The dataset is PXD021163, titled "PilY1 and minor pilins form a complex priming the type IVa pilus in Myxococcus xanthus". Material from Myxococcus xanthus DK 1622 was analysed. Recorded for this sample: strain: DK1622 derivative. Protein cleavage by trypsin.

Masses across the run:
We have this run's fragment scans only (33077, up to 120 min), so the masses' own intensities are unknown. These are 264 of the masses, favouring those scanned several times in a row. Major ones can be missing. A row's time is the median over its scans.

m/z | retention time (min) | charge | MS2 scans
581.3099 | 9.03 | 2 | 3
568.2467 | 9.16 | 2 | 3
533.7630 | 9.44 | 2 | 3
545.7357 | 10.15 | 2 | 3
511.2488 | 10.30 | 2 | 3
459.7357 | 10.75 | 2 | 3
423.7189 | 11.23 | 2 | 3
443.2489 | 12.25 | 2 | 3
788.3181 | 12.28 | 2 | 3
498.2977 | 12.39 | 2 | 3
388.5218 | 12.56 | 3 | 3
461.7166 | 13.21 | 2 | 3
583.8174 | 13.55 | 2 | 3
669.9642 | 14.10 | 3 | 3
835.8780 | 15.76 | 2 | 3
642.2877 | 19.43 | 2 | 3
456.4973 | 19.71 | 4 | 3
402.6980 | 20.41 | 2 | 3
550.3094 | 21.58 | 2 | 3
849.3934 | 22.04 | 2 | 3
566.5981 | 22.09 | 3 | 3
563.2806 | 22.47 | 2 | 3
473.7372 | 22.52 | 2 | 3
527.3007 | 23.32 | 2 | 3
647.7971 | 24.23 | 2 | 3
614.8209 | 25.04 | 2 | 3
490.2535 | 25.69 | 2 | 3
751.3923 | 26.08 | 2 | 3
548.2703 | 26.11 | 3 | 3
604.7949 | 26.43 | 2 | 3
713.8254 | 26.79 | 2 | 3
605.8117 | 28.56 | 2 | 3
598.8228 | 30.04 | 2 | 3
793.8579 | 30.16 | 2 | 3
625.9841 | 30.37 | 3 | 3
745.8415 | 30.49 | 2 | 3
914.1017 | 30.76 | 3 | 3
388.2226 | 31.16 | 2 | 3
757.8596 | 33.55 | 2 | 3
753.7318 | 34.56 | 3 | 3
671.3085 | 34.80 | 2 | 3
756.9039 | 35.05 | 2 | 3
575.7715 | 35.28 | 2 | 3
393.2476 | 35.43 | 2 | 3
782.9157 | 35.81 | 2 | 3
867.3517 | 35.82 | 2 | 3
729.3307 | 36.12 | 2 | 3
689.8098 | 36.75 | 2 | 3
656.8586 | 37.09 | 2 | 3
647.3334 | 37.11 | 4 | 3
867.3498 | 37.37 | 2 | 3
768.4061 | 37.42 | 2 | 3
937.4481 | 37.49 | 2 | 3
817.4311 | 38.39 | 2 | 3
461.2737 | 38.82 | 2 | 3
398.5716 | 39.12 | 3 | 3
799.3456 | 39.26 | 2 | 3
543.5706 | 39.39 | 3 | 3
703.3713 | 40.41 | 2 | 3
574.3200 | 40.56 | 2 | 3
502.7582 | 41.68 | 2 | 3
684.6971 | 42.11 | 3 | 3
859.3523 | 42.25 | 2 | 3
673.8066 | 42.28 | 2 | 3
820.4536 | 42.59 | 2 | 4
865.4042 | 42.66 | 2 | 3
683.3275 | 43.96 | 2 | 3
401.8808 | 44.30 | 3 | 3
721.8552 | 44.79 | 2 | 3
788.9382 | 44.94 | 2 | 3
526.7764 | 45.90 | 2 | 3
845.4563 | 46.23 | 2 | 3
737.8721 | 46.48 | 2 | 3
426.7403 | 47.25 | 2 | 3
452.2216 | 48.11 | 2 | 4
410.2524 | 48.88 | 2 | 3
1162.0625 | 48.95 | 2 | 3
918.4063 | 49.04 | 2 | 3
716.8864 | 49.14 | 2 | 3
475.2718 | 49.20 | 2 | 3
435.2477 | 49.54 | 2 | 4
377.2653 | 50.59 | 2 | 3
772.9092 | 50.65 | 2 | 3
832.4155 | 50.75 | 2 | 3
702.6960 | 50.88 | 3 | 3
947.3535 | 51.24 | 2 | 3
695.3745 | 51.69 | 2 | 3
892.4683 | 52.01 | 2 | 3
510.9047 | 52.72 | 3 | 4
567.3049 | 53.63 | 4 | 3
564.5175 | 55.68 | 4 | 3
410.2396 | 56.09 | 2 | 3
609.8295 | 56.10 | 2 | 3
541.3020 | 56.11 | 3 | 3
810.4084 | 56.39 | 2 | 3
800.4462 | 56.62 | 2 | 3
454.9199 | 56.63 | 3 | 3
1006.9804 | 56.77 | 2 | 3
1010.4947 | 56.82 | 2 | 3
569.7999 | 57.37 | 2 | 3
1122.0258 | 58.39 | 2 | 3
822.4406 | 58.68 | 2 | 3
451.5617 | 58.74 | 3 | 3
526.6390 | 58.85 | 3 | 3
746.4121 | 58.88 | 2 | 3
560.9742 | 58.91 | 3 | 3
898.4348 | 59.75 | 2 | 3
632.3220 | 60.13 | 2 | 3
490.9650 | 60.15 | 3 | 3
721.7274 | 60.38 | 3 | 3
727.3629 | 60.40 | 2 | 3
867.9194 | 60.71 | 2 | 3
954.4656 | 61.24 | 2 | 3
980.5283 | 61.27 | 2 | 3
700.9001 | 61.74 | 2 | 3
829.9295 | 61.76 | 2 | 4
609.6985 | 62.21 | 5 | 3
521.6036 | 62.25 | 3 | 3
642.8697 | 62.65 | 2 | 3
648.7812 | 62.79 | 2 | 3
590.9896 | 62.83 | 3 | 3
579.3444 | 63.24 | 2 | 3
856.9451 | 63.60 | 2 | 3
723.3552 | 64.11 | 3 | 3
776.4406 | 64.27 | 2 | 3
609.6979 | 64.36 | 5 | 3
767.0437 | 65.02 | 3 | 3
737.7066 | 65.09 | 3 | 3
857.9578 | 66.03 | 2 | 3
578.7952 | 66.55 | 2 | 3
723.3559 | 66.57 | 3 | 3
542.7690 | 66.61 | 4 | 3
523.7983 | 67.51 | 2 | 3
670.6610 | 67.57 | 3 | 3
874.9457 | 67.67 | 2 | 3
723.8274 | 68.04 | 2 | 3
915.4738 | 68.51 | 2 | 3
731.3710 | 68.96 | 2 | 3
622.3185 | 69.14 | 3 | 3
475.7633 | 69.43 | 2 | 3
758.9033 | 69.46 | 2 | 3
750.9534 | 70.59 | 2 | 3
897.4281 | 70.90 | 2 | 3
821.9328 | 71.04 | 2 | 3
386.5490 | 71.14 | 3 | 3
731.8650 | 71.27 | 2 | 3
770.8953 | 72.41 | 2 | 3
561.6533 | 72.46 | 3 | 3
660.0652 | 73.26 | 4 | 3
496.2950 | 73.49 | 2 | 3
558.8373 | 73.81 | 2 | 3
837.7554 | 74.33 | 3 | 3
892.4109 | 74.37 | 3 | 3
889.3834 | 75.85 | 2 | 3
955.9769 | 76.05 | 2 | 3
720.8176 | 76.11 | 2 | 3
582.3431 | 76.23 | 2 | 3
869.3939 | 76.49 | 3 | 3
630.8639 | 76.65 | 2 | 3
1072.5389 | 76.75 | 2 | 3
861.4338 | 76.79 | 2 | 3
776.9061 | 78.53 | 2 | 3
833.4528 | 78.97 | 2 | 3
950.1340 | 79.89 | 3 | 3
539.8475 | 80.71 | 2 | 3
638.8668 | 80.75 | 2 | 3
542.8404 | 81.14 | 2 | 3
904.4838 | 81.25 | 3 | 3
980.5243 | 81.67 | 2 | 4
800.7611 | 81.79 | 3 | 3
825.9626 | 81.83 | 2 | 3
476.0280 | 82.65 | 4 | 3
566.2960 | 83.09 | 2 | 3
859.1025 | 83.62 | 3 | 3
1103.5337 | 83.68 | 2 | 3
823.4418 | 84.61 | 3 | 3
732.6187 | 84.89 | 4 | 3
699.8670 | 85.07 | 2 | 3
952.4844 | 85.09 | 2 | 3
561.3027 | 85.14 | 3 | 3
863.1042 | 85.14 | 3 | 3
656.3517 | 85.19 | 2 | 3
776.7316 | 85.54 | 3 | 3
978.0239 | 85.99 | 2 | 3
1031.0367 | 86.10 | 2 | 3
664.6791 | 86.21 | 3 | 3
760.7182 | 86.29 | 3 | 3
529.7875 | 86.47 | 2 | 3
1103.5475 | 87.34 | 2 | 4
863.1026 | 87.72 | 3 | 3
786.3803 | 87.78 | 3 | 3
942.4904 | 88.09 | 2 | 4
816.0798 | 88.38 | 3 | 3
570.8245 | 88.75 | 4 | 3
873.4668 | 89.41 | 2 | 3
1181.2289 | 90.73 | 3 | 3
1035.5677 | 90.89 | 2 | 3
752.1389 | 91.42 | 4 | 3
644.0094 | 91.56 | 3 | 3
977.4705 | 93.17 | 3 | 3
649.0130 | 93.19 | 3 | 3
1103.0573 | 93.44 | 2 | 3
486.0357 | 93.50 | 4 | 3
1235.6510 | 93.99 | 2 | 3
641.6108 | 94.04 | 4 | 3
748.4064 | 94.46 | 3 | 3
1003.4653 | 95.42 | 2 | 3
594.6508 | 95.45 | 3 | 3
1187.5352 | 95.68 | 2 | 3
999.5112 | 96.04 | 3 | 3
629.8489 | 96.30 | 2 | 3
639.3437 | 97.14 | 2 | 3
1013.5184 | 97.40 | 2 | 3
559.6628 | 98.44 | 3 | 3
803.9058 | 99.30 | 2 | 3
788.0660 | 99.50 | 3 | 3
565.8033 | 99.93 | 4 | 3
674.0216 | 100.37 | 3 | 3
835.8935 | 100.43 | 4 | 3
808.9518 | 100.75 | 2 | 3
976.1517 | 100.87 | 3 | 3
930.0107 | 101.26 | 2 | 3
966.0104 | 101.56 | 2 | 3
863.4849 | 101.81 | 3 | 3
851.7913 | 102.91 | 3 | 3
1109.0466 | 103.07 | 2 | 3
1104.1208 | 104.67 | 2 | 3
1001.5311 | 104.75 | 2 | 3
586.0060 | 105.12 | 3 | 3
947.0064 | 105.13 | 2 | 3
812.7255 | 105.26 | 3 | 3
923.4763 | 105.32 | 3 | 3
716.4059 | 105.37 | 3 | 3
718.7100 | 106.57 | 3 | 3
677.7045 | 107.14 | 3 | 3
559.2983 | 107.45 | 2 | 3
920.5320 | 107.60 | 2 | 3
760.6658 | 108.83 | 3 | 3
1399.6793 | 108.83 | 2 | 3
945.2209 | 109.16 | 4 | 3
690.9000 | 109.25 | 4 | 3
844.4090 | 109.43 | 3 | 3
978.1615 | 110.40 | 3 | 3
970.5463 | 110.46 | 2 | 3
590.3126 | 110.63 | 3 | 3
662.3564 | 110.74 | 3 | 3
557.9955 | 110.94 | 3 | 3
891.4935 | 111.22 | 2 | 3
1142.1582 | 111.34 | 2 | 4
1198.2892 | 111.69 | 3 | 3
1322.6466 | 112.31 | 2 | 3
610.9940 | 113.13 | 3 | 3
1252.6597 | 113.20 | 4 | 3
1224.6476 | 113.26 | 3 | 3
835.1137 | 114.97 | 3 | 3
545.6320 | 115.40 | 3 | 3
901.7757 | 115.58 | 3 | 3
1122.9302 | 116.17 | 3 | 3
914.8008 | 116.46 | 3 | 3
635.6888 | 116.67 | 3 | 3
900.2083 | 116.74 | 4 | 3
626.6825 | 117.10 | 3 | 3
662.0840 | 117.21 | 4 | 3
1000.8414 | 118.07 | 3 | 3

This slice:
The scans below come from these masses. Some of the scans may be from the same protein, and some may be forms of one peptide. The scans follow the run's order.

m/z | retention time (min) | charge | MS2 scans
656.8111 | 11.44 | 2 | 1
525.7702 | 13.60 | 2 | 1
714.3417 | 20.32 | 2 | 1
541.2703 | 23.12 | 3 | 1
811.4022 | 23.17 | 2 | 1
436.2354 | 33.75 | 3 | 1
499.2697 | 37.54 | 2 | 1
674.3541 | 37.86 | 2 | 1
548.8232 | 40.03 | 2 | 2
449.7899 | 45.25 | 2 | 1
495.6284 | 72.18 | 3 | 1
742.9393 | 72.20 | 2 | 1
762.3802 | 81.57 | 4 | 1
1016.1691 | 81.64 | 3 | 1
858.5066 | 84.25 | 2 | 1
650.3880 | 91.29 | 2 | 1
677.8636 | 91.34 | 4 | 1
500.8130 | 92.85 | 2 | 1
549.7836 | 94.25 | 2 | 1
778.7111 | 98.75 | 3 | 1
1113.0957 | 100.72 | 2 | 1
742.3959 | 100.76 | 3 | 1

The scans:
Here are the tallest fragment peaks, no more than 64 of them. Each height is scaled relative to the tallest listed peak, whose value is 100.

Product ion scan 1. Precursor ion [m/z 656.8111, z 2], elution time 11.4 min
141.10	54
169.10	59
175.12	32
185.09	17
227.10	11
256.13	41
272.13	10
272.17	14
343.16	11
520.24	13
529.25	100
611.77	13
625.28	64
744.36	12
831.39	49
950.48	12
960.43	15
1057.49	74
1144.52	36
Interpreted peaks: y1 +R at 175.12 | y2 +P at 272.17 | y7 at 744.36 | y8 +S at 831.39 | y9 +E at 960.43 | y10 +P at 1057.49 | y10++ at 529.25 | y11 +S at 1144.52 | b2 +AP at 169.10 | b3 +S at 256.13 | y10-H2O++ at 520.24 | a2 at 141.10 | internal PS at 185.09 | internal PE at 227.10
Peptide: APSPESGEQSAPR, almost certain, 99%
Source protein: Lipoprotein (MXAN_1435, Q1DCD1)

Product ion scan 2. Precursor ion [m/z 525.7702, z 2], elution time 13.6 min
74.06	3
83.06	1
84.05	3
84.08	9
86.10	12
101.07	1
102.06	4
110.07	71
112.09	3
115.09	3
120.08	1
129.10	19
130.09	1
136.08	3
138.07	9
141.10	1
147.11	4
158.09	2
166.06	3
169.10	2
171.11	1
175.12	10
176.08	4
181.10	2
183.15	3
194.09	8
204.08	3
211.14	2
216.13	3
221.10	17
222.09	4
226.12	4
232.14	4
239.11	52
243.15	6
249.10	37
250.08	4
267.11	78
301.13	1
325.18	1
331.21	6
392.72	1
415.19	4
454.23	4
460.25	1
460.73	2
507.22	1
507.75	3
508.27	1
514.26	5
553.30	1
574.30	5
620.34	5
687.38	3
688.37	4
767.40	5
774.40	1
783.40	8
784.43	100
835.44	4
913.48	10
Interpreted peaks: y1 +R at 175.12 | y2 +G at 232.14 | y3 +V at 331.21 | y4 +E at 460.25 | y5 +N at 574.30 | y6 +L at 687.38 | y7 +P at 784.43 | y7++ at 392.72 | y8 +E at 913.48 | b2 +HE at 267.11 | y1-NH3 at 158.09 | y7-NH3 at 767.40 | b2-H2O at 249.10 | a2 at 239.11 | internal PL-CO at 183.15 | internal PL at 211.14 | internal PLN at 325.18 | internal EPLN at 454.23 | internal PLNEV at 553.30 | imm(E-H2O) at 84.05 | imm(L/I) at 86.10 | imm(E) at 102.06 | imm(H) at 110.07 | imm(R-NH3) at 112.09
Peptide: HEPLNEVGR, almost certain, 99%
Source protein: Lysophospholipase AgmH (agmH, Q1D3G9)

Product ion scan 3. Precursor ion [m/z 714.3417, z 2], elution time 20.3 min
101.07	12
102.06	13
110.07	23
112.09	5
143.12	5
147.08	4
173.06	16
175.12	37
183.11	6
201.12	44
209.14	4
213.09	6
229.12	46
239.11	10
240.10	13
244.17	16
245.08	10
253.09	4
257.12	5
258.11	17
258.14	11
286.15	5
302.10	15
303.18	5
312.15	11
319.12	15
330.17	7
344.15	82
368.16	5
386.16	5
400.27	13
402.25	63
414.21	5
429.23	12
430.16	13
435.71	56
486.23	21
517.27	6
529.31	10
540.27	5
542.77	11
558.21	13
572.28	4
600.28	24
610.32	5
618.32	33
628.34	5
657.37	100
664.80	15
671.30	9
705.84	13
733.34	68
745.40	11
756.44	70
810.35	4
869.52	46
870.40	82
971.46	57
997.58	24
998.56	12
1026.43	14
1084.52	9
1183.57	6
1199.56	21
Interpreted peaks: y1 +R at 175.12 | y2 +Q at 303.18 | y3 +V at 402.25 | y4 +D at 517.27 | y5 +T at 618.32 | y6 +D at 733.34 | y7 +H at 870.40 | y7++ at 435.71 | y8 +T at 971.46 | y8++ at 486.23 | y9 +L at 1084.52 | y9++ at 542.77 | y10 +D at 1199.56 | y10++ at 600.28 | y11++ +E at 664.80 | b2 +VE at 229.12 | b3 +D at 344.15 | b7 at 810.35 | b9 +TD at 1026.43 | y2-NH3 at 286.15 | b5-H2O at 540.27 | a2 at 201.12 | precursor-NH3++ at 705.84 | internal TH at 239.11 | internal ED at 245.08 | internal HD at 253.09 | internal DLT-H2O at 312.15 | internal DLT at 330.17 | imm(Q) at 101.07 | imm(E) at 102.06 | imm(H) at 110.07 | imm(R-NH3) at 112.09
Peptide: VEDLTHDTDVQR, almost certain, 99%
Source protein: Lysophospholipase AgmH (agmH, Q1D3G9)
Probably mixed in: GDEQQLVGAERPK (2+, m/z 713.87): b2 at 173.06 | y2 at 244.17 | b3 at 302.10 | y3 at 400.27 | b4 at 430.16 | b5 at 558.21 | y6 at 657.37 | b6 at 671.30 | y7 at 756.44 | y8 at 869.52 | y9 at 997.58 | b11 at 1183.57

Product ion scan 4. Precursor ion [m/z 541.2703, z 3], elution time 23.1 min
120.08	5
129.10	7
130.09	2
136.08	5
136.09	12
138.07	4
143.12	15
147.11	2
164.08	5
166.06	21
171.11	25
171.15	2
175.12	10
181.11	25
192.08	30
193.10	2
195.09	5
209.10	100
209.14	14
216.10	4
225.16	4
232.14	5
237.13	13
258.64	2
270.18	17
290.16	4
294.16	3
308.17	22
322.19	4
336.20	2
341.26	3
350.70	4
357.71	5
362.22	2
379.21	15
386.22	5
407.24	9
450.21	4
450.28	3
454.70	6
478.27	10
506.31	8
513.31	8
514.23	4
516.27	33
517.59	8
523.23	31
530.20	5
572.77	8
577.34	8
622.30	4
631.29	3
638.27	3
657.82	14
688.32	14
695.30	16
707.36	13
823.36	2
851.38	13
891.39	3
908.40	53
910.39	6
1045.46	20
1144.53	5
Interpreted peaks: y1 +R at 175.12 | y2 +G at 232.14 | y4 +HF at 516.27 | y4++ at 258.64 | y5 +D at 631.29 | y6 +G at 688.32 | y7 +Y at 851.38 | y8 +G at 908.40 | y8++ at 454.70 | y9 +H at 1045.46 | y9++ at 523.23 | y10 +V at 1144.53 | y10++ at 572.77 | y12++ +AV at 657.82 | y13++ +V at 707.36 | y14+++ +H at 517.59 | b2 +AH at 209.10 | b3 +V at 308.17 | b4 +A at 379.21 | b6 +VV at 577.34 | b7++ +H at 357.71 | b8++ +G at 386.22 | b12++ at 622.30 | y9-H2O++ at 514.23 | b3-H2O at 290.16 | a2 at 181.11 | internal HG at 195.09 | internal HV at 237.13 | internal VAV at 270.18 | internal VHG at 294.16 | internal VVH at 336.20 | internal HVAV at 407.24 | imm(F) at 120.08 | imm(Y) at 136.08
Peptide: AHVAVVHGYGDHFGR, almost certain, 99%
Source protein: Lysophospholipase AgmH (agmH, Q1D3G9)
Probably mixed in: GLSQGGMSGMR (2+, m/z 540.75): b2 at 171.11 | y4 at 450.21 | y6 at 638.27 | y7 at 695.30 | y8 at 823.36

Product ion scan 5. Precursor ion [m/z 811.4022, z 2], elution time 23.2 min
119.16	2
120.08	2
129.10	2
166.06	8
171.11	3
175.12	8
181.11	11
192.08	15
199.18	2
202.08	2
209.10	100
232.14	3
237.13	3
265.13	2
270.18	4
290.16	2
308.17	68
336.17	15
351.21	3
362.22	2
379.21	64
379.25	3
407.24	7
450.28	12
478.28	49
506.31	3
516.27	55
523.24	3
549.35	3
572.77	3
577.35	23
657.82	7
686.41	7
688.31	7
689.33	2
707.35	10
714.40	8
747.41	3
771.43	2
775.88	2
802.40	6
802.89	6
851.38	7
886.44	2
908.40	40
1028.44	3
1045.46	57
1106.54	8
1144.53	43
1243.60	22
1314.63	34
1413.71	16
The same neutral mass as scan 4, in a different charge state and at about the same time. Shared peaks include scan 4's y7, y8, y9, y9++, y10, y10++, y12++ and y13++.
Interpreted peaks: y1 +R at 175.12 | y2 +G at 232.14 | y4 +HF at 516.27 | y6 +GD at 688.31 | y7 +Y at 851.38 | y8 +G at 908.40 | y9 +H at 1045.46 | y9++ at 523.24 | y10 +V at 1144.53 | y10++ at 572.77 | y12 +AV at 1314.63 | y12++ at 657.82 | y13 +V at 1413.71 | y13++ at 707.35 | y14++ +H at 775.88 | b2 +AH at 209.10 | b3 +V at 308.17 | b4 +A at 379.21 | b5 +V at 478.28 | b6 +V at 577.35 | b7 +H at 714.40 | b8 +G at 771.43 | b11 +YGD at 1106.54 | b12 +H at 1243.60 | y9-NH3 at 1028.44 | b3-H2O at 290.16 | a2 at 181.11 | a4 at 351.21 | a5 at 450.28 | a6 at 549.35 | a7 at 686.41 | precursor-H2O++ at 802.40 | precursor-NH3++ at 802.89 | internal VA at 171.11 | internal HV at 237.13 | internal VAV at 270.18 | internal HVAV at 407.24 | imm(F) at 120.08
Peptide: AHVAVVHGYGDHFGR, almost certain, 99%
Source protein: Lysophospholipase AgmH (agmH, Q1D3G9)

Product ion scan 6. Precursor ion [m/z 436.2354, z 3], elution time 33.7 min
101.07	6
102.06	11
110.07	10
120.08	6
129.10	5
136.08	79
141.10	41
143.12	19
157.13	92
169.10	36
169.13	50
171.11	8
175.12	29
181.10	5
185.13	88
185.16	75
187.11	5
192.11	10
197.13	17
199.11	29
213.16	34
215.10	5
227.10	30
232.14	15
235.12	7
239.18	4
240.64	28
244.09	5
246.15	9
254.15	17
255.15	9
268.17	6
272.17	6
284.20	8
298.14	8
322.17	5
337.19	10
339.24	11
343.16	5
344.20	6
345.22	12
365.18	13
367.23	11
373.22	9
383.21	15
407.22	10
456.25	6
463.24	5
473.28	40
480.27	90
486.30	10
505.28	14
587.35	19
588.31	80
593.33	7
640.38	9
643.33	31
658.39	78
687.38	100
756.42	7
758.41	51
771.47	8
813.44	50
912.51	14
Interpreted peaks: y1 +R at 175.12 | y2 +A at 246.15 | y3 +H at 383.21 | y3++ at 192.11 | y4 +P at 480.27 | y4++ at 240.64 | y5 +Y at 643.33 | y5++ at 322.17 | y6 +L at 756.42 | y7 +G at 813.44 | y7++ at 407.22 | y8 +V at 912.51 | y9++ +P at 505.28 | y9+++ at 337.19 | b2 +AP at 169.10 | b3 +E at 298.14 | y4-NH3 at 463.24 | a2 at 141.10 | internal PVG at 254.15 | internal PVGL at 367.23 | internal PEPVGL at 593.33 | imm(E) at 102.06 | imm(H) at 110.07 | imm(Y) at 136.08
Peptide: APEPVGLYPHAR, almost certain, 99%
Source protein: 2-aminomuconate deaminase (MXAN_0920, Q1DDU2)
Probably mixed in: LAVDQLGR (2+, m/z 436.25): b2 at 185.13 | y2 at 232.14 | b3 at 284.20 | y3 at 345.22 | y4 at 473.28 | y5 at 588.31 | y6 at 687.38 | y7 at 758.41

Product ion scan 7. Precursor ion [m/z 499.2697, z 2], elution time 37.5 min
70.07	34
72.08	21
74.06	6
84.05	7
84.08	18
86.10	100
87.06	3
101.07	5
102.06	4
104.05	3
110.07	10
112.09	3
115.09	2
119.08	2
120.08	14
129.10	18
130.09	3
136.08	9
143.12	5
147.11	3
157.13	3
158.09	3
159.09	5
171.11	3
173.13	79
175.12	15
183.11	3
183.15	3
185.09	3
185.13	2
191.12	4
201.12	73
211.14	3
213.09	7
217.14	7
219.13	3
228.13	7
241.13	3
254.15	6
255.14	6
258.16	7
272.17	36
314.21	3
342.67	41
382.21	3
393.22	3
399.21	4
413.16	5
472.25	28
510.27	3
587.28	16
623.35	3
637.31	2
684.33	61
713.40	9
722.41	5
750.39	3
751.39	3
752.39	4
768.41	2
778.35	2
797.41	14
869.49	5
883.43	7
Interpreted peaks: y1 +R at 175.12 | y2 +P at 272.17 | y4 +AE at 472.25 | y5 +D at 587.28 | y6 +P at 684.33 | y6++ at 342.67 | y7 +L at 797.41 | y7++ at 399.21 | b2 +SI at 201.12 | b3 +L at 314.21 | y1-NH3 at 158.09 | y2-NH3 at 255.14 | b2-H2O at 183.11 | a2 at 173.13 | internal LP-CO at 183.15 | internal PD-CO at 185.09 | internal LP at 211.14 | internal PD at 213.09 | internal PDAE at 413.16 | imm(P) at 70.07 | imm(E-H2O) at 84.05 | imm(L/I) at 86.10 | imm(E) at 102.06 | imm(R-NH3) at 112.09
Peptide: SILPDAEPR, almost certain, 99%
Source protein: Lysophospholipase AgmH (agmH, Q1D3G9)

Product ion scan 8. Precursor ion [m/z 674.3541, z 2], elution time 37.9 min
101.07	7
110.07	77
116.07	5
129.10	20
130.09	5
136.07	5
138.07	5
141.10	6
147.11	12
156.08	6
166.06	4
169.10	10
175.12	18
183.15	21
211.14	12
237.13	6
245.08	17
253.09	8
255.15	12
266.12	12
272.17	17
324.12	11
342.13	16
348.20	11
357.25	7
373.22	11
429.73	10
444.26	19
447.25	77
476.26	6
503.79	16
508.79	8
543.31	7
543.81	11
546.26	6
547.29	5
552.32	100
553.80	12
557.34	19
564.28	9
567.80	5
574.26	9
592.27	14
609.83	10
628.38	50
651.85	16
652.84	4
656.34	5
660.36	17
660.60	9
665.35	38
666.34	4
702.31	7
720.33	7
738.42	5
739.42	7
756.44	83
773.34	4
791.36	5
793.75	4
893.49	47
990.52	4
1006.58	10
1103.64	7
Interpreted peaks: y1 +R at 175.12 | y2 +P at 272.17 | y3 +T at 373.22 | y4 +A at 444.26 | y5 +I at 557.34 | y6 +A at 628.38 | y7 +Q at 756.44 | y8 +H at 893.49 | y8++ at 447.25 | y9 +L at 1006.58 | y10 +P at 1103.64 | y10++ at 552.32 | y11++ +D at 609.83 | b2 +ED at 245.08 | b3 +P at 342.13 | b5 +LH at 592.27 | b6 +Q at 720.33 | y2-NH3 at 255.15 | y7-H2O at 738.42 | y10-H2O++ at 543.31 | y10-NH3++ at 543.81 | b3-H2O at 324.12 | b5-H2O at 574.26 | b6-H2O at 702.31 | a5 at 564.28 | precursor-H2O++ at 665.35 | internal PL-CO at 183.15 | internal PL at 211.14 | internal HQ at 266.12 | internal PLH at 348.20 | imm(Q) at 101.07 | imm(H) at 110.07
Peptide: EDPLHQAIATPR, almost certain, 99%
Source protein: Lysophospholipase AgmH (agmH, Q1D3G9)

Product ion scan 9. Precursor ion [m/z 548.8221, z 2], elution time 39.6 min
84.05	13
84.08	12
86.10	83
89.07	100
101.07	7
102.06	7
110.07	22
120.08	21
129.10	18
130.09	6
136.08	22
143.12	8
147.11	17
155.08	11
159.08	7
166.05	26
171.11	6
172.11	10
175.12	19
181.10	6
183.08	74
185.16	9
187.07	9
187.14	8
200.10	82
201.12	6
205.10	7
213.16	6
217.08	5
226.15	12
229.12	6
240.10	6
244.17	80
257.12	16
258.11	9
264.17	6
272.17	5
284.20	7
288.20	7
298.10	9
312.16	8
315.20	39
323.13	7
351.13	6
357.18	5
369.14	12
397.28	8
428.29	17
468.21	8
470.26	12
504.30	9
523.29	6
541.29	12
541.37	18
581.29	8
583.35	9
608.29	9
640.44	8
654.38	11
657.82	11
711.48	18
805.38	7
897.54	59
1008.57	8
Interpreted peaks: y1 +K at 147.11 | y2 +P at 244.17 | y3 +A at 315.20 | y4 +L at 428.29 | y5 +L at 541.37 | y6 +V at 640.44 | y7 +A at 711.48 | y9 +GE at 897.54 | b2 +AQ at 200.10 | b3 +G at 257.12 | y1-H2O at 129.10 | y1-NH3 at 130.09 | y2-H2O at 226.15 | y10-NH3 at 1008.57 | y10-H2O++ at 504.30 | b2-NH3 at 183.08 | b3-NH3 at 240.10 | b4-NH3 at 369.14 | a2 at 172.11 | internal AV-CO at 143.12 | internal GE-CO at 159.08 | internal AV at 171.11 | internal VL-CO at 185.16 | internal GE at 187.07 | internal VL at 213.16 | internal GEA at 258.11 | internal AVL at 284.20 | internal GEAV at 357.18 | internal AVLL at 397.28 | imm(E-H2O) at 84.05 | imm(K-NH3) at 84.08 | imm(L/I) at 86.10 | imm(Q) at 101.07 | imm(E) at 102.06
Peptide: AQGEAVLLAPK, almost certain, 99%
Source protein: Lysophospholipase AgmH (agmH, Q1D3G9)

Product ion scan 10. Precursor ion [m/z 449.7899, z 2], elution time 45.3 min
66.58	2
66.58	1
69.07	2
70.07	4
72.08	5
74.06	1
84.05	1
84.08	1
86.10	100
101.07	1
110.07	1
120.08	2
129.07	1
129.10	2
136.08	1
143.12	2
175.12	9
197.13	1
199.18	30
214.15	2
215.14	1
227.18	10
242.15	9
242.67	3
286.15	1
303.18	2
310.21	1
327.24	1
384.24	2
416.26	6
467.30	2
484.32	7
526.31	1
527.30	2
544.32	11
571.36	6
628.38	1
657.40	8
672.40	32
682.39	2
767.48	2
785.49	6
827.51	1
Interpreted peaks: y1 +R at 175.12 | y4 +PLV at 484.32 | y4++ at 242.67 | y5 +S at 571.36 | y6 +T at 672.40 | y7 +L at 785.49 | b2 +IL at 227.18 | y4-NH3 at 467.30 | y7-H2O++ at 384.24 | b3-H2O at 310.21 | a2 at 199.18 | internal LT-H2O at 197.13 | internal LT at 215.14 | imm(P) at 70.07 | imm(V) at 72.08 | imm(T) at 74.06 | imm(L/I) at 86.10
Peptide: ILTSPLVR, about even, 50%; or IITSPLVR, about even, 50%
Source protein: Phosphoglycerate mutase family protein (MXAN_4780, Q1D331)
Probably mixed in: AGLLQLQR (2+, m/z 449.78): b2 at 129.07 | b3 at 242.15 | y2 at 303.18 | y3 at 416.26 | y4 at 544.32 | y5 at 657.40 | y7 at 827.51

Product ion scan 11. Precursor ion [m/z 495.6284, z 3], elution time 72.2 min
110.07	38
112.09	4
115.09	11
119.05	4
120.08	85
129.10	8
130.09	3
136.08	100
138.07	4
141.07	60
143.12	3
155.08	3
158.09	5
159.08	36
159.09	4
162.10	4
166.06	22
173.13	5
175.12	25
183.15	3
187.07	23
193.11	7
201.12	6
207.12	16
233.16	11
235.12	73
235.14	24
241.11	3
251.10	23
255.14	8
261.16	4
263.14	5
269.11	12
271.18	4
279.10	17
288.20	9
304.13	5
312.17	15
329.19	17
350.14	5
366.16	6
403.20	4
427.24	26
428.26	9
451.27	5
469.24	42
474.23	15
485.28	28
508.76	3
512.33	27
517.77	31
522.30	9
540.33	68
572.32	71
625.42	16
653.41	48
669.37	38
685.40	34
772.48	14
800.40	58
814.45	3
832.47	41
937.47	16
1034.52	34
Interpreted peaks: y1 +R at 175.12 | y3 +GP at 329.19 | y4 +V at 428.26 | y5 +G at 485.28 | y6 +S at 572.32 | y7 +L at 685.40 | y8 +F at 832.47 | b4 at 427.24 | b5 +L at 540.33 | b6 +L at 653.41 | y1-NH3 at 158.09 | y2-NH3 at 255.14 | y3-NH3 at 312.17 | y8-H2O at 814.45 | b2-NH3++ at 120.08 | a5 at 512.33 | a6 at 625.42 | imm(R-NH3) at 112.09
Peptide: RVGNLLFLSGVGPR, almost certain, 99%
Source protein: 2-aminomuconate deaminase (MXAN_0920, Q1DDU2)
Probably mixed in: ADYVPHMFAYLR (3+, m/z 494.91): b2 at 187.07 | y2 at 288.20 | b3 at 350.14 | y3 at 451.27 | y4 at 522.30 | y5 at 669.37 | y7 at 937.47 | y8 at 1034.52

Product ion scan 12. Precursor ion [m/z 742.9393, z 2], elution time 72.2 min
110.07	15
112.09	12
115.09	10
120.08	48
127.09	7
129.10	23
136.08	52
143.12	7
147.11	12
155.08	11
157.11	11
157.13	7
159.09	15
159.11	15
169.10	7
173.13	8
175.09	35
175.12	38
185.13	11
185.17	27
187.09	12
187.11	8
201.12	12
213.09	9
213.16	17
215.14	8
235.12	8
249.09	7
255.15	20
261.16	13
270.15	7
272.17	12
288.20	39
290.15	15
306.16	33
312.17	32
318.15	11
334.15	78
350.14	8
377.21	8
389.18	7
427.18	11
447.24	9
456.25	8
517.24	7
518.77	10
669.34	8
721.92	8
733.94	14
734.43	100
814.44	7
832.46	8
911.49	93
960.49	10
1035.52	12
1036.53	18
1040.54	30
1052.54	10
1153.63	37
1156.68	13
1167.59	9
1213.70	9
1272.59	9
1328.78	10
Interpreted peaks: y1 +R at 175.12 | y2 +P at 272.17 | y8 at 832.46 | y13 at 1328.78 | b11 at 1156.68 | b12 +G at 1213.70 | y1-H2O at 157.11 | y2-NH3 at 255.15 | y3-NH3 at 312.17 | y8-H2O at 814.44 | precursor-H2O++ at 733.94 | precursor-NH3++ at 734.43 | imm(R-NH3) at 112.09 | imm(F) at 120.08
Peptide: RVGNLLFLSGVGPR, highly likely, 90%
Source protein: 2-aminomuconate deaminase (MXAN_0920, Q1DDU2)
Probably mixed in: FWIEPAAVETAPR (2+, m/z 743.89): b2 at 334.15 | b3 at 447.24 | y9 at 911.49 | y10 at 1040.54 | y11 at 1153.63

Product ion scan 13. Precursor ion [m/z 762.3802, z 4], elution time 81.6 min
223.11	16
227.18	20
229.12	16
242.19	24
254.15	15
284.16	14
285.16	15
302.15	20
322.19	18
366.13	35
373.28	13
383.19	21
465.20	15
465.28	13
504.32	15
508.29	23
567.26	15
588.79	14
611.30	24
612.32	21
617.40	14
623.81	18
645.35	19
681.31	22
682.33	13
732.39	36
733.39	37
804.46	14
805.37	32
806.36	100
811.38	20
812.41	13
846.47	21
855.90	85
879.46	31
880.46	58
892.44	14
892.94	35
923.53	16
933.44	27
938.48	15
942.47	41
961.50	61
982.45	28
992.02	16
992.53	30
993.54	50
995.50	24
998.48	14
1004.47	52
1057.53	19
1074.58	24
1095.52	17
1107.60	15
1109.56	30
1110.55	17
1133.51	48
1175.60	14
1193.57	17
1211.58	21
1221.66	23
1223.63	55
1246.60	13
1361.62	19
Interpreted peaks: y2 +FR at 322.19 | y4 +SV at 508.29 | y5 +H at 645.35 | y6 +C(cam) at 805.37 | y7 +Q at 933.44 | y8 +A at 1004.47 | y9 +E at 1133.51 | y9++ at 567.26 | y10 +I at 1246.60 | y10++ at 623.81 | y11 +D at 1361.62 | y11++ at 681.31 | y13++ +SY at 806.36 | y14++ +V at 855.90 | b2 +KI at 242.19 | b12 at 1223.63 | b12++ at 612.32 | b20++ at 1057.53 | b17-NH3++ at 892.44 | internal VE at 229.12 | internal PGV at 254.15 | internal GNI at 285.16 | internal SYD at 366.13 | internal PGVE at 383.19 | internal PGVELD at 611.30
Peptide: KIPGVELDAEGNIVSYDIEAQC(cam)HSVFR, almost certain, 99%
Source protein: 2-aminomuconate deaminase (MXAN_0920, Q1DDU2)

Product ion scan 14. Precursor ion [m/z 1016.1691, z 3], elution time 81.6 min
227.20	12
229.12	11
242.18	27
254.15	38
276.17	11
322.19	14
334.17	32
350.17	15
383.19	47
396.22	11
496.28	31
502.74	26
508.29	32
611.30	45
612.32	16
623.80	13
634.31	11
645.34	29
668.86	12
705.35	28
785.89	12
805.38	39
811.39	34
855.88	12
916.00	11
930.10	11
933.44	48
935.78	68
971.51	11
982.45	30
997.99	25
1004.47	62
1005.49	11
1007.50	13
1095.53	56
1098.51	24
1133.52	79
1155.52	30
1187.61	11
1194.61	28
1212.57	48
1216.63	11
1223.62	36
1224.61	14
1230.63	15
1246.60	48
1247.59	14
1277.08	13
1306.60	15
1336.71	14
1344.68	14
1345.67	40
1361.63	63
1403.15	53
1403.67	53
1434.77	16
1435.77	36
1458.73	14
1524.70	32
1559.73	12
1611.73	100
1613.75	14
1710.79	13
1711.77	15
The same neutral mass as scan 13, in a different charge state and at about the same time. Shared peaks include scan 13's y6, y7, y8, y9, y10, y10++, y11 and y14++.
Interpreted peaks: y2 +FR at 322.19 | y4 +SV at 508.29 | y5 +H at 645.34 | y6 +C(cam) at 805.38 | y7 +Q at 933.44 | y8 +A at 1004.47 | y8++ at 502.74 | y9 +E at 1133.52 | y10 +I at 1246.60 | y10++ at 623.80 | y11 +D at 1361.63 | y12 +Y at 1524.70 | y13 +S at 1611.73 | y14 +V at 1710.79 | y14++ at 855.88 | y20++ at 1155.52 | y25++ at 1403.15 | y25+++ at 935.78 | b2 +KI at 242.18 | b12 at 1223.62 | b12++ at 612.32 | b13 +I at 1336.71 | b13++ at 668.86 | b14 +V at 1435.77 | internal VE at 229.12 | internal PGV at 254.15 | internal SVF at 334.17 | internal VSY at 350.17 | internal PGVE at 383.19 | internal PGVEL at 496.28 | internal PGVELD at 611.30
Peptide: KIPGVELDAEGNIVSYDIEAQC(cam)HSVFR, almost certain, 99%
Source protein: 2-aminomuconate deaminase (MXAN_0920, Q1DDU2)

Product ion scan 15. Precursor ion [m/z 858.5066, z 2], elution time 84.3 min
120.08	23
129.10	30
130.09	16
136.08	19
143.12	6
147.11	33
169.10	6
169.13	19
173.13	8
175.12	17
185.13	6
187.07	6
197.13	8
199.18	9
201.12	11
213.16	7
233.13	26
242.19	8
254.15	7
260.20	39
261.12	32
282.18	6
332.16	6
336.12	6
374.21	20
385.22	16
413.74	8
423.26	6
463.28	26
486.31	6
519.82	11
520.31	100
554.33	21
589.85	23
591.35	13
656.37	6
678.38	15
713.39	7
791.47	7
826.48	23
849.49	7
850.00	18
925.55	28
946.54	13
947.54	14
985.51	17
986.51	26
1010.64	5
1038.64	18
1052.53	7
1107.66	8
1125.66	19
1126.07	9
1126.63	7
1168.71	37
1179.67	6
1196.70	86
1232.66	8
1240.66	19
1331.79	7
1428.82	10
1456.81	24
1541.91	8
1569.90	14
Interpreted peaks: y1 +K at 147.11 | y2 +L at 260.20 | y3 +Y at 423.26 | y4 +P at 520.31 | y5 +A at 591.35 | y6 +S at 678.38 | y7 +L at 791.47 | y13 at 1331.79 | b3 +RVE at 385.22 | b6 +GLT at 656.37 | b7 +G at 713.39 | b8 +L at 826.48 | b8++ at 413.74 | b9 +V at 925.55 | b9++ at 463.28 | b10++ +L at 519.82 | b11 +S at 1125.66 | b12 +A at 1196.70 | b14 +PY at 1456.81 | b15 +L at 1569.90 | y1-H2O at 129.10 | y1-NH3 at 130.09 | y2-H2O at 242.19 | b11-H2O at 1107.66 | b11-H2O++ at 554.33 | b12-NH3 at 1179.67 | b12-H2O++ at 589.85 | a12 at 1168.71 | a14 at 1428.82 | a15 at 1541.91 | precursor-H2O++ at 849.49 | precursor-NH3++ at 850.00 | internal AP at 169.10 | internal LS-CO at 173.13 | internal EG at 187.07 | internal LS at 201.12 | internal LV at 213.16 | internal PY-CO at 233.13 | internal PY at 261.12 | internal APY at 332.16 | internal PYL at 374.21 | imm(Y) at 136.08
Peptide: RVEGLTGLVLSAPYLK, almost certain, 99%
Source protein: Lysophospholipase AgmH (agmH, Q1D3G9)

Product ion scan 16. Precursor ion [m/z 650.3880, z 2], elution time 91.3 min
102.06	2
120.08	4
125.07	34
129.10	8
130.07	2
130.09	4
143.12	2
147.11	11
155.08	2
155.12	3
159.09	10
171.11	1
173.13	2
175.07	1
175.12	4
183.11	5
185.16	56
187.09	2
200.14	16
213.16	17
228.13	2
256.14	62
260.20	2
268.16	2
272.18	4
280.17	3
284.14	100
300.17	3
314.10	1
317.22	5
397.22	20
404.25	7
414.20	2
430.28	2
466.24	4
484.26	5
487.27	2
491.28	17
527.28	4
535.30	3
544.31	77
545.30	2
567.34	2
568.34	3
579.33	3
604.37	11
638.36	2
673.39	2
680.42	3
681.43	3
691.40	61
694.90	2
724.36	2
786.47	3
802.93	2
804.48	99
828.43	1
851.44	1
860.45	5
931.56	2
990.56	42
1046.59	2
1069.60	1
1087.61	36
Interpreted peaks: y1 +K at 147.11 | y2 +L at 260.20 | y3 +G at 317.22 | y4 +S at 404.25 | y5 +S at 491.28 | y6 +I at 604.37 | y7 +S at 691.40 | y8 +L at 804.48 | y9 +W at 990.56 | y10 +P at 1087.61 | y10++ at 544.31 | b2 +LV at 213.16 | y1-H2O at 129.10 | y1-NH3 at 130.09 | y7-H2O at 673.39 | y8-H2O at 786.47 | y9-NH3++ at 487.27 | y10-H2O at 1069.60 | y10-H2O++ at 535.30 | a2 at 185.16 | internal GL-CO at 143.12 | internal GL at 171.11 | internal SS at 175.07 | internal PW-CO at 256.14 | internal WL-CO at 272.18 | internal PW at 284.14 | internal WL at 300.17 | internal PWL at 397.22 | internal PWLS at 484.26 | imm(W) at 159.09
Peptide: LVPWLSISSGLK, almost certain, 99%
Source protein: Lysophospholipase AgmH (agmH, Q1D3G9)

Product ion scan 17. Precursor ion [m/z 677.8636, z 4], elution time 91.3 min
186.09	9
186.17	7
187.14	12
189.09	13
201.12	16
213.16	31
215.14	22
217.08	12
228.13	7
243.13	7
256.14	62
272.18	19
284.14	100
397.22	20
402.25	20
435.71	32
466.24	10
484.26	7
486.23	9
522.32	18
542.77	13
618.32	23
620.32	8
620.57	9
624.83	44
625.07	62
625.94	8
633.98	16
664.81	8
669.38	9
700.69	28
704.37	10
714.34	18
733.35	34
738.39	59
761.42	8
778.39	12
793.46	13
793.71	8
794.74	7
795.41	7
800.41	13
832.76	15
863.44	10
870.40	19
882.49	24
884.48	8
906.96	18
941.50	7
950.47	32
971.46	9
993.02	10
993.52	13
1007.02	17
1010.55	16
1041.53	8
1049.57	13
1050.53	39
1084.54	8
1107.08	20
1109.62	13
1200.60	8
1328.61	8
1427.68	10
Relative to scan 3, this peptide measures about 1280.76 Da heavier. Shared peaks include that scan's y6, y7, y7++, y8, y8++, y9, y9++ and y11++.
Interpreted peaks: y3 +VQR at 402.25 | y5 +TD at 618.32 | y6 +D at 733.35 | y7 +H at 870.40 | y7++ at 435.71 | y8 +T at 971.46 | y8++ at 486.23 | y9 +L at 1084.54 | y9++ at 542.77 | y11 +ED at 1328.61 | y11++ at 664.81 | y12 +V at 1427.68 | y12++ at 714.34 | y13++ +K at 778.39 | y15++ +GL at 863.44 | y16++ +S at 906.96 | y17++ +S at 950.47 | y17+++ at 633.98 | y18++ +I at 1007.02 | y19++ +S at 1050.53 | y19+++ at 700.69 | y20++ +L at 1107.08 | y20+++ at 738.39 | y21+++ +W at 800.41 | y22+++ +P at 832.76 | y22++++ at 624.83 | b2 +LV at 213.16 | y19-H2O++ at 1041.53 | internal LT-CO at 187.14 | internal DT-CO at 189.09 | internal LS at 201.12 | internal LT at 215.14 | internal DT at 217.08 | internal VQ at 228.13 | internal PW-CO at 256.14 | internal PW at 284.14 | internal PWL at 397.22 | internal PWLS at 484.26 | y22++++ isotope at 625.07
Peptide: LVPWLSISSGLKVEDLTHDTDVQR, almost certain, 99%
Source protein: Lysophospholipase AgmH (agmH, Q1D3G9)

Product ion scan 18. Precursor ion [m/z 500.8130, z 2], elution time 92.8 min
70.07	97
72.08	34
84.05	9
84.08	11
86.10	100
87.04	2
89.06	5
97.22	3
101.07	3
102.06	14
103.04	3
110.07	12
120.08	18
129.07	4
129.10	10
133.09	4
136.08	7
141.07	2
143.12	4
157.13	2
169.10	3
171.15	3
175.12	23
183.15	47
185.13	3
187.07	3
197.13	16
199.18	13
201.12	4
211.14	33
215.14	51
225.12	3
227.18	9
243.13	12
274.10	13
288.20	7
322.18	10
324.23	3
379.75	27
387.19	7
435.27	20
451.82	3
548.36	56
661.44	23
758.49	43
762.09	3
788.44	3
Interpreted peaks: y1 +R at 175.12 | y2 +I at 288.20 | y3 +F at 435.27 | y4 +L at 548.36 | y5 +L at 661.44 | y6 +P at 758.49 | y6++ at 379.75 | b2 +EL at 243.13 | b2-H2O at 225.12 | b3-H2O at 322.18 | a1 at 102.06 | a2 at 215.14 | internal LP-CO at 183.15 | internal LL-CO at 199.18 | internal LP at 211.14 | internal LL at 227.18 | internal LPL at 324.23 | imm(P) at 70.07 | imm(E-H2O) at 84.05 | imm(L/I) at 86.10 | imm(F) at 120.08
Peptide: ELPLLFIR, almost certain, 99%
Source protein: Phosphoglycerate mutase family protein (MXAN_4780, Q1D331)

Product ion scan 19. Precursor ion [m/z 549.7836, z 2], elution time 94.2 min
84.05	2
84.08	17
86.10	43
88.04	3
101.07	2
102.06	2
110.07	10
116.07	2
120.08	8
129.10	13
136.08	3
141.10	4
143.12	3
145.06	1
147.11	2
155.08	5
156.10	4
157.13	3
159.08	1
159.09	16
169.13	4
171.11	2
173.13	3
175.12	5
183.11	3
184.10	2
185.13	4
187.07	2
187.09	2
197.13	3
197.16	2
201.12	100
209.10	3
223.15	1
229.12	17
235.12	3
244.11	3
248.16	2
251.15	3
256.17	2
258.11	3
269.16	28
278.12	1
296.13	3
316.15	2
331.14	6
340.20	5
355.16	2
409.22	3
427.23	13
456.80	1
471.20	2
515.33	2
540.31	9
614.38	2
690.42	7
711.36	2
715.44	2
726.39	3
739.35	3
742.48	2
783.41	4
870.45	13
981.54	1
Interpreted peaks: y2 +HL at 269.16 | y3 +A at 340.20 | y4 +S at 427.23 | y5 +I at 540.31 | y6 +W at 726.39 | y7 +G at 783.41 | y8 +S at 870.45 | b2 +DI at 229.12 | b3 +S at 316.15 | y2-H2O at 251.15 | y4-H2O at 409.22 | b4-H2O at 355.16 | a1 at 88.04 | a2 at 201.12 | internal SG at 145.06 | internal SA at 159.08 | internal AH at 209.10 | internal GW at 244.11 | internal SAH-H2O at 278.12 | internal SAH at 296.13 | internal SGW at 331.14 | imm(L/I) at 86.10 | imm(H) at 110.07 | imm(W) at 159.09
Peptide: DISGWISAHL, almost certain, 99%
Source protein: Lysophospholipase AgmH (agmH, Q1D3G9)

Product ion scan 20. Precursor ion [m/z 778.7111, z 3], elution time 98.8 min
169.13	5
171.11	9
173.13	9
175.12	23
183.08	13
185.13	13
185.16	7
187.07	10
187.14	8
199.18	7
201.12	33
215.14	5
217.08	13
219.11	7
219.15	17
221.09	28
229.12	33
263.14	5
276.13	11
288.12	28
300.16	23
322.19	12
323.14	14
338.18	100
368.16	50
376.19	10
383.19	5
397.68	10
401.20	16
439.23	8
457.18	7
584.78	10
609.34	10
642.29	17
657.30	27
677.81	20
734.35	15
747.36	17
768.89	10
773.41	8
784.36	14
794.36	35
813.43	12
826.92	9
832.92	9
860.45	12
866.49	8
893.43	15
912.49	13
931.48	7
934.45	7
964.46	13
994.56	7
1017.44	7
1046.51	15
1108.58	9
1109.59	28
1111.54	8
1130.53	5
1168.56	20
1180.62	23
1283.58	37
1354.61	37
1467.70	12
Interpreted peaks: y1 +R at 175.12 | y2 +Y at 338.18 | y5 +GFD at 657.30 | y6 +H at 794.36 | y6++ at 397.68 | y7 +V at 893.43 | y8 +A at 964.46 | y9 +F at 1111.54 | y10 +G at 1168.56 | y10++ at 584.78 | y11 +D at 1283.58 | y11++ at 642.29 | y12 +A at 1354.61 | y12++ at 677.81 | y13 +L at 1467.70 | y13++ at 734.35 | y17++ at 934.45 | b2 +YG at 221.09 | b3 +F at 368.16 | internal AV at 171.11 | internal VT-CO at 173.13 | internal AL at 185.13 | internal DA at 187.07 | internal VT at 201.12 | internal TD at 217.08 | internal FA at 219.11 | internal GFA at 276.13 | internal TDA at 288.12 | internal DAL at 300.16 | internal TDAL at 401.20 | internal HGFD at 457.18
Peptide: YGFVTDALLADGFAVHGFDYR, almost certain, 99%
Source protein: Lysophospholipase AgmH (agmH, Q1D3G9)

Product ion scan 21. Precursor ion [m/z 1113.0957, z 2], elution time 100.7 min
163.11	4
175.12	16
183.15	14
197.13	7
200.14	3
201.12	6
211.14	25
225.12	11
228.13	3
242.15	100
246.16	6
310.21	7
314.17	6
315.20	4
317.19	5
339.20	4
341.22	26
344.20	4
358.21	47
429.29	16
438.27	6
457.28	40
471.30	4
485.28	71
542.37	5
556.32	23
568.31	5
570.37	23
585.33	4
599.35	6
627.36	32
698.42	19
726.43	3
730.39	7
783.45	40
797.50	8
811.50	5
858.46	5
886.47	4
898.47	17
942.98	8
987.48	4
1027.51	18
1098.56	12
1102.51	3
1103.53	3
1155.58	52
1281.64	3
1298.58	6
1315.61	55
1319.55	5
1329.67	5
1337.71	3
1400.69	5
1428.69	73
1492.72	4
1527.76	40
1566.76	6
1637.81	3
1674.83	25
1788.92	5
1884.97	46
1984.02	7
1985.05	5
Interpreted peaks: y1 +R at 175.12 | y2 +A at 246.16 | y3 +A at 317.19 | y5 +PA at 485.28 | y6 +A at 556.32 | y7 +A at 627.36 | y8 +V at 726.43 | y9 +G at 783.45 | y10 +D at 898.47 | y11 +E at 1027.51 | y12 +A at 1098.56 | y13 +G at 1155.58 | y14 +C(cam) at 1315.61 | y15 +L at 1428.69 | y16 +V at 1527.76 | y17 +F at 1674.83 | y19 +PL at 1884.97 | y19++ at 942.98 | y20 +V at 1984.02 | b2 +IQ at 242.15 | b3 +V at 341.22 | b4 +P at 438.27 | b6 +LF at 698.42 | b7 +V at 797.50 | y14-NH3 at 1298.58 | b2-NH3 at 225.12 | internal PL-CO at 183.15 | internal VP at 197.13 | internal QV-CO at 200.14 | internal PL at 211.14 | internal QV at 228.13 | internal VPL at 310.21 | internal VAAP at 339.20 | internal PLF at 358.21 | internal VPLF at 457.28 | internal PLFVL at 570.37 | internal PLFVLC(cam) at 730.39
Peptide: IQVPLFVLC(cam)GAEDGVAAPAAAR, almost certain, 99%
Source protein: Lysophospholipase AgmH (agmH, Q1D3G9)

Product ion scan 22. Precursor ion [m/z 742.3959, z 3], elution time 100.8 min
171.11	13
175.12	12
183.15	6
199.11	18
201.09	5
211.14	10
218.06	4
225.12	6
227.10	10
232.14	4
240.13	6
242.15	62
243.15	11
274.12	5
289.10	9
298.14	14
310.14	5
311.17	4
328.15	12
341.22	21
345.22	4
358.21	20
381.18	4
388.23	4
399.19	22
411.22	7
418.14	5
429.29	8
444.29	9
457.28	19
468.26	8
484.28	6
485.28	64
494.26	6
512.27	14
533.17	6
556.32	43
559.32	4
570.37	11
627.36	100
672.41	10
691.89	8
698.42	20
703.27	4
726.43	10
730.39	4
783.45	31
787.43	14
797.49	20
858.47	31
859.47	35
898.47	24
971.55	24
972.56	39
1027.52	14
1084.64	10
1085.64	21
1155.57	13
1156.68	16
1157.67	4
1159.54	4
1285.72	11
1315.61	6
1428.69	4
The same neutral mass as scan 21, in a different charge state and at about the same time. Shared peaks include scan 21's y7, y8, y9, y10, y11, y13, y14 and y15.
Interpreted peaks: y1 +R at 175.12 | y4 +AAA at 388.23 | y5 +P at 485.28 | y6 +A at 556.32 | y7 +A at 627.36 | y8 +V at 726.43 | y9 +G at 783.45 | y10 +D at 898.47 | y11 +E at 1027.52 | y13 +GA at 1155.57 | y14 +C(cam) at 1315.61 | y15 +L at 1428.69 | b2 +IQ at 242.15 | b3 +V at 341.22 | b6 +PLF at 698.42 | b7 +V at 797.49 | y5-NH3 at 468.26 | b2-NH3 at 225.12 | internal VA at 171.11 | internal PL-CO at 183.15 | internal AE at 201.09 | internal PL at 211.14 | internal C(cam)G at 218.06 | internal AAP at 240.13 | internal LC(cam) at 274.12 | internal C(cam)GA at 289.10 | internal AAPA at 311.17 | internal PLF at 358.21 | internal C(cam)GAE at 418.14 | internal VPLF at 457.28 | internal PLFVL at 570.37 | internal PLFVLC(cam) at 730.39
Peptide: IQVPLFVLC(cam)GAEDGVAAPAAAR, almost certain, 99%
Source protein: Lysophospholipase AgmH (agmH, Q1D3G9)
Probably mixed in: TPEALLADLDVLGR (2+, m/z 741.91): b2 at 199.11 | y2 at 232.14 | b3 at 328.15 | y3 at 345.22 | b4 at 399.19 | y4 at 444.29 | b5 at 512.27 | y5 at 559.32 | y6 at 672.41 | y7 at 787.43 | y8 at 858.47 | y9 at 971.55 | y10 at 1084.64

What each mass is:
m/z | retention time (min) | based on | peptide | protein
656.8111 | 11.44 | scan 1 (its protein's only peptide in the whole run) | APSPESGEQSAPR | Lipoprotein (Q1DCD1) (rests on one peptide)
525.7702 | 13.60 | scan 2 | HEPLNEVGR | agmH
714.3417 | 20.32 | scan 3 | VEDLTHDTDVQR | agmH
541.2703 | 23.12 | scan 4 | AHVAVVHGYGDHFGR | agmH
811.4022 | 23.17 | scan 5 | AHVAVVHGYGDHFGR | agmH
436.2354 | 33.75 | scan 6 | APEPVGLYPHAR | 2-aminomuconate deaminase (Q1DDU2)
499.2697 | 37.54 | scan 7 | SILPDAEPR | agmH
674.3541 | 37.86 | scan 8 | EDPLHQAIATPR | agmH
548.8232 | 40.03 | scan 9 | AQGEAVLLAPK | agmH
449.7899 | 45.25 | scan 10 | ILTSPLVR (I or L uncertain) | Phosphoglycerate mutase family protein (Q1D331)
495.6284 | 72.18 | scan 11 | RVGNLLFLSGVGPR | 2-aminomuconate deaminase (Q1DDU2)
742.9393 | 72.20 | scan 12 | RVGNLLFLSGVGPR | 2-aminomuconate deaminase (Q1DDU2)
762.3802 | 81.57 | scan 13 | KIPGVELDAEGNIVSYDIEAQC(cam)HSVFR | 2-aminomuconate deaminase (Q1DDU2)
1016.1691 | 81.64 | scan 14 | KIPGVELDAEGNIVSYDIEAQC(cam)HSVFR | 2-aminomuconate deaminase (Q1DDU2)
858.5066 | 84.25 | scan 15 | RVEGLTGLVLSAPYLK | agmH
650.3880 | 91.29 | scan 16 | LVPWLSISSGLK | agmH
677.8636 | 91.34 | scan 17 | LVPWLSISSGLKVEDLTHDTDVQR | agmH
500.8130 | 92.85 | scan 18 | ELPLLFIR | Phosphoglycerate mutase family protein (Q1D331)
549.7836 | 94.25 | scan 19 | DISGWISAHL | agmH
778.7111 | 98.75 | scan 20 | YGFVTDALLADGFAVHGFDYR | agmH
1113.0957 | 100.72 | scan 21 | IQVPLFVLC(cam)GAEDGVAAPAAAR | agmH
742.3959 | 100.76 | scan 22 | IQVPLFVLC(cam)GAEDGVAAPAAAR | agmH

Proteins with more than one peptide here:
- Scans 2, 3, 4, 5, 7, 8, 9, 15, 16, 17, 19, 20, 21 and 22: 12 peptides of Lysophospholipase AgmH (agmH, Q1D3G9). These scans cover residues 21-65, 123-138, 157-180, 184-195, 203-235, 256-264 and 270-279 of its 279 residues.
- Scans 6, 11, 12, 13 and 14: 3 peptides of 2-aminomuconate deaminase (MXAN_0920, Q1DDU2). These scans cover residues 13-38 and 44-70 of its 143 residues.
- Scans 10 and 18: 2 peptides of Phosphoglycerate mutase family protein (MXAN_4780, Q1D331). These scans cover residues 5-12 and 53-60 of its 164 residues.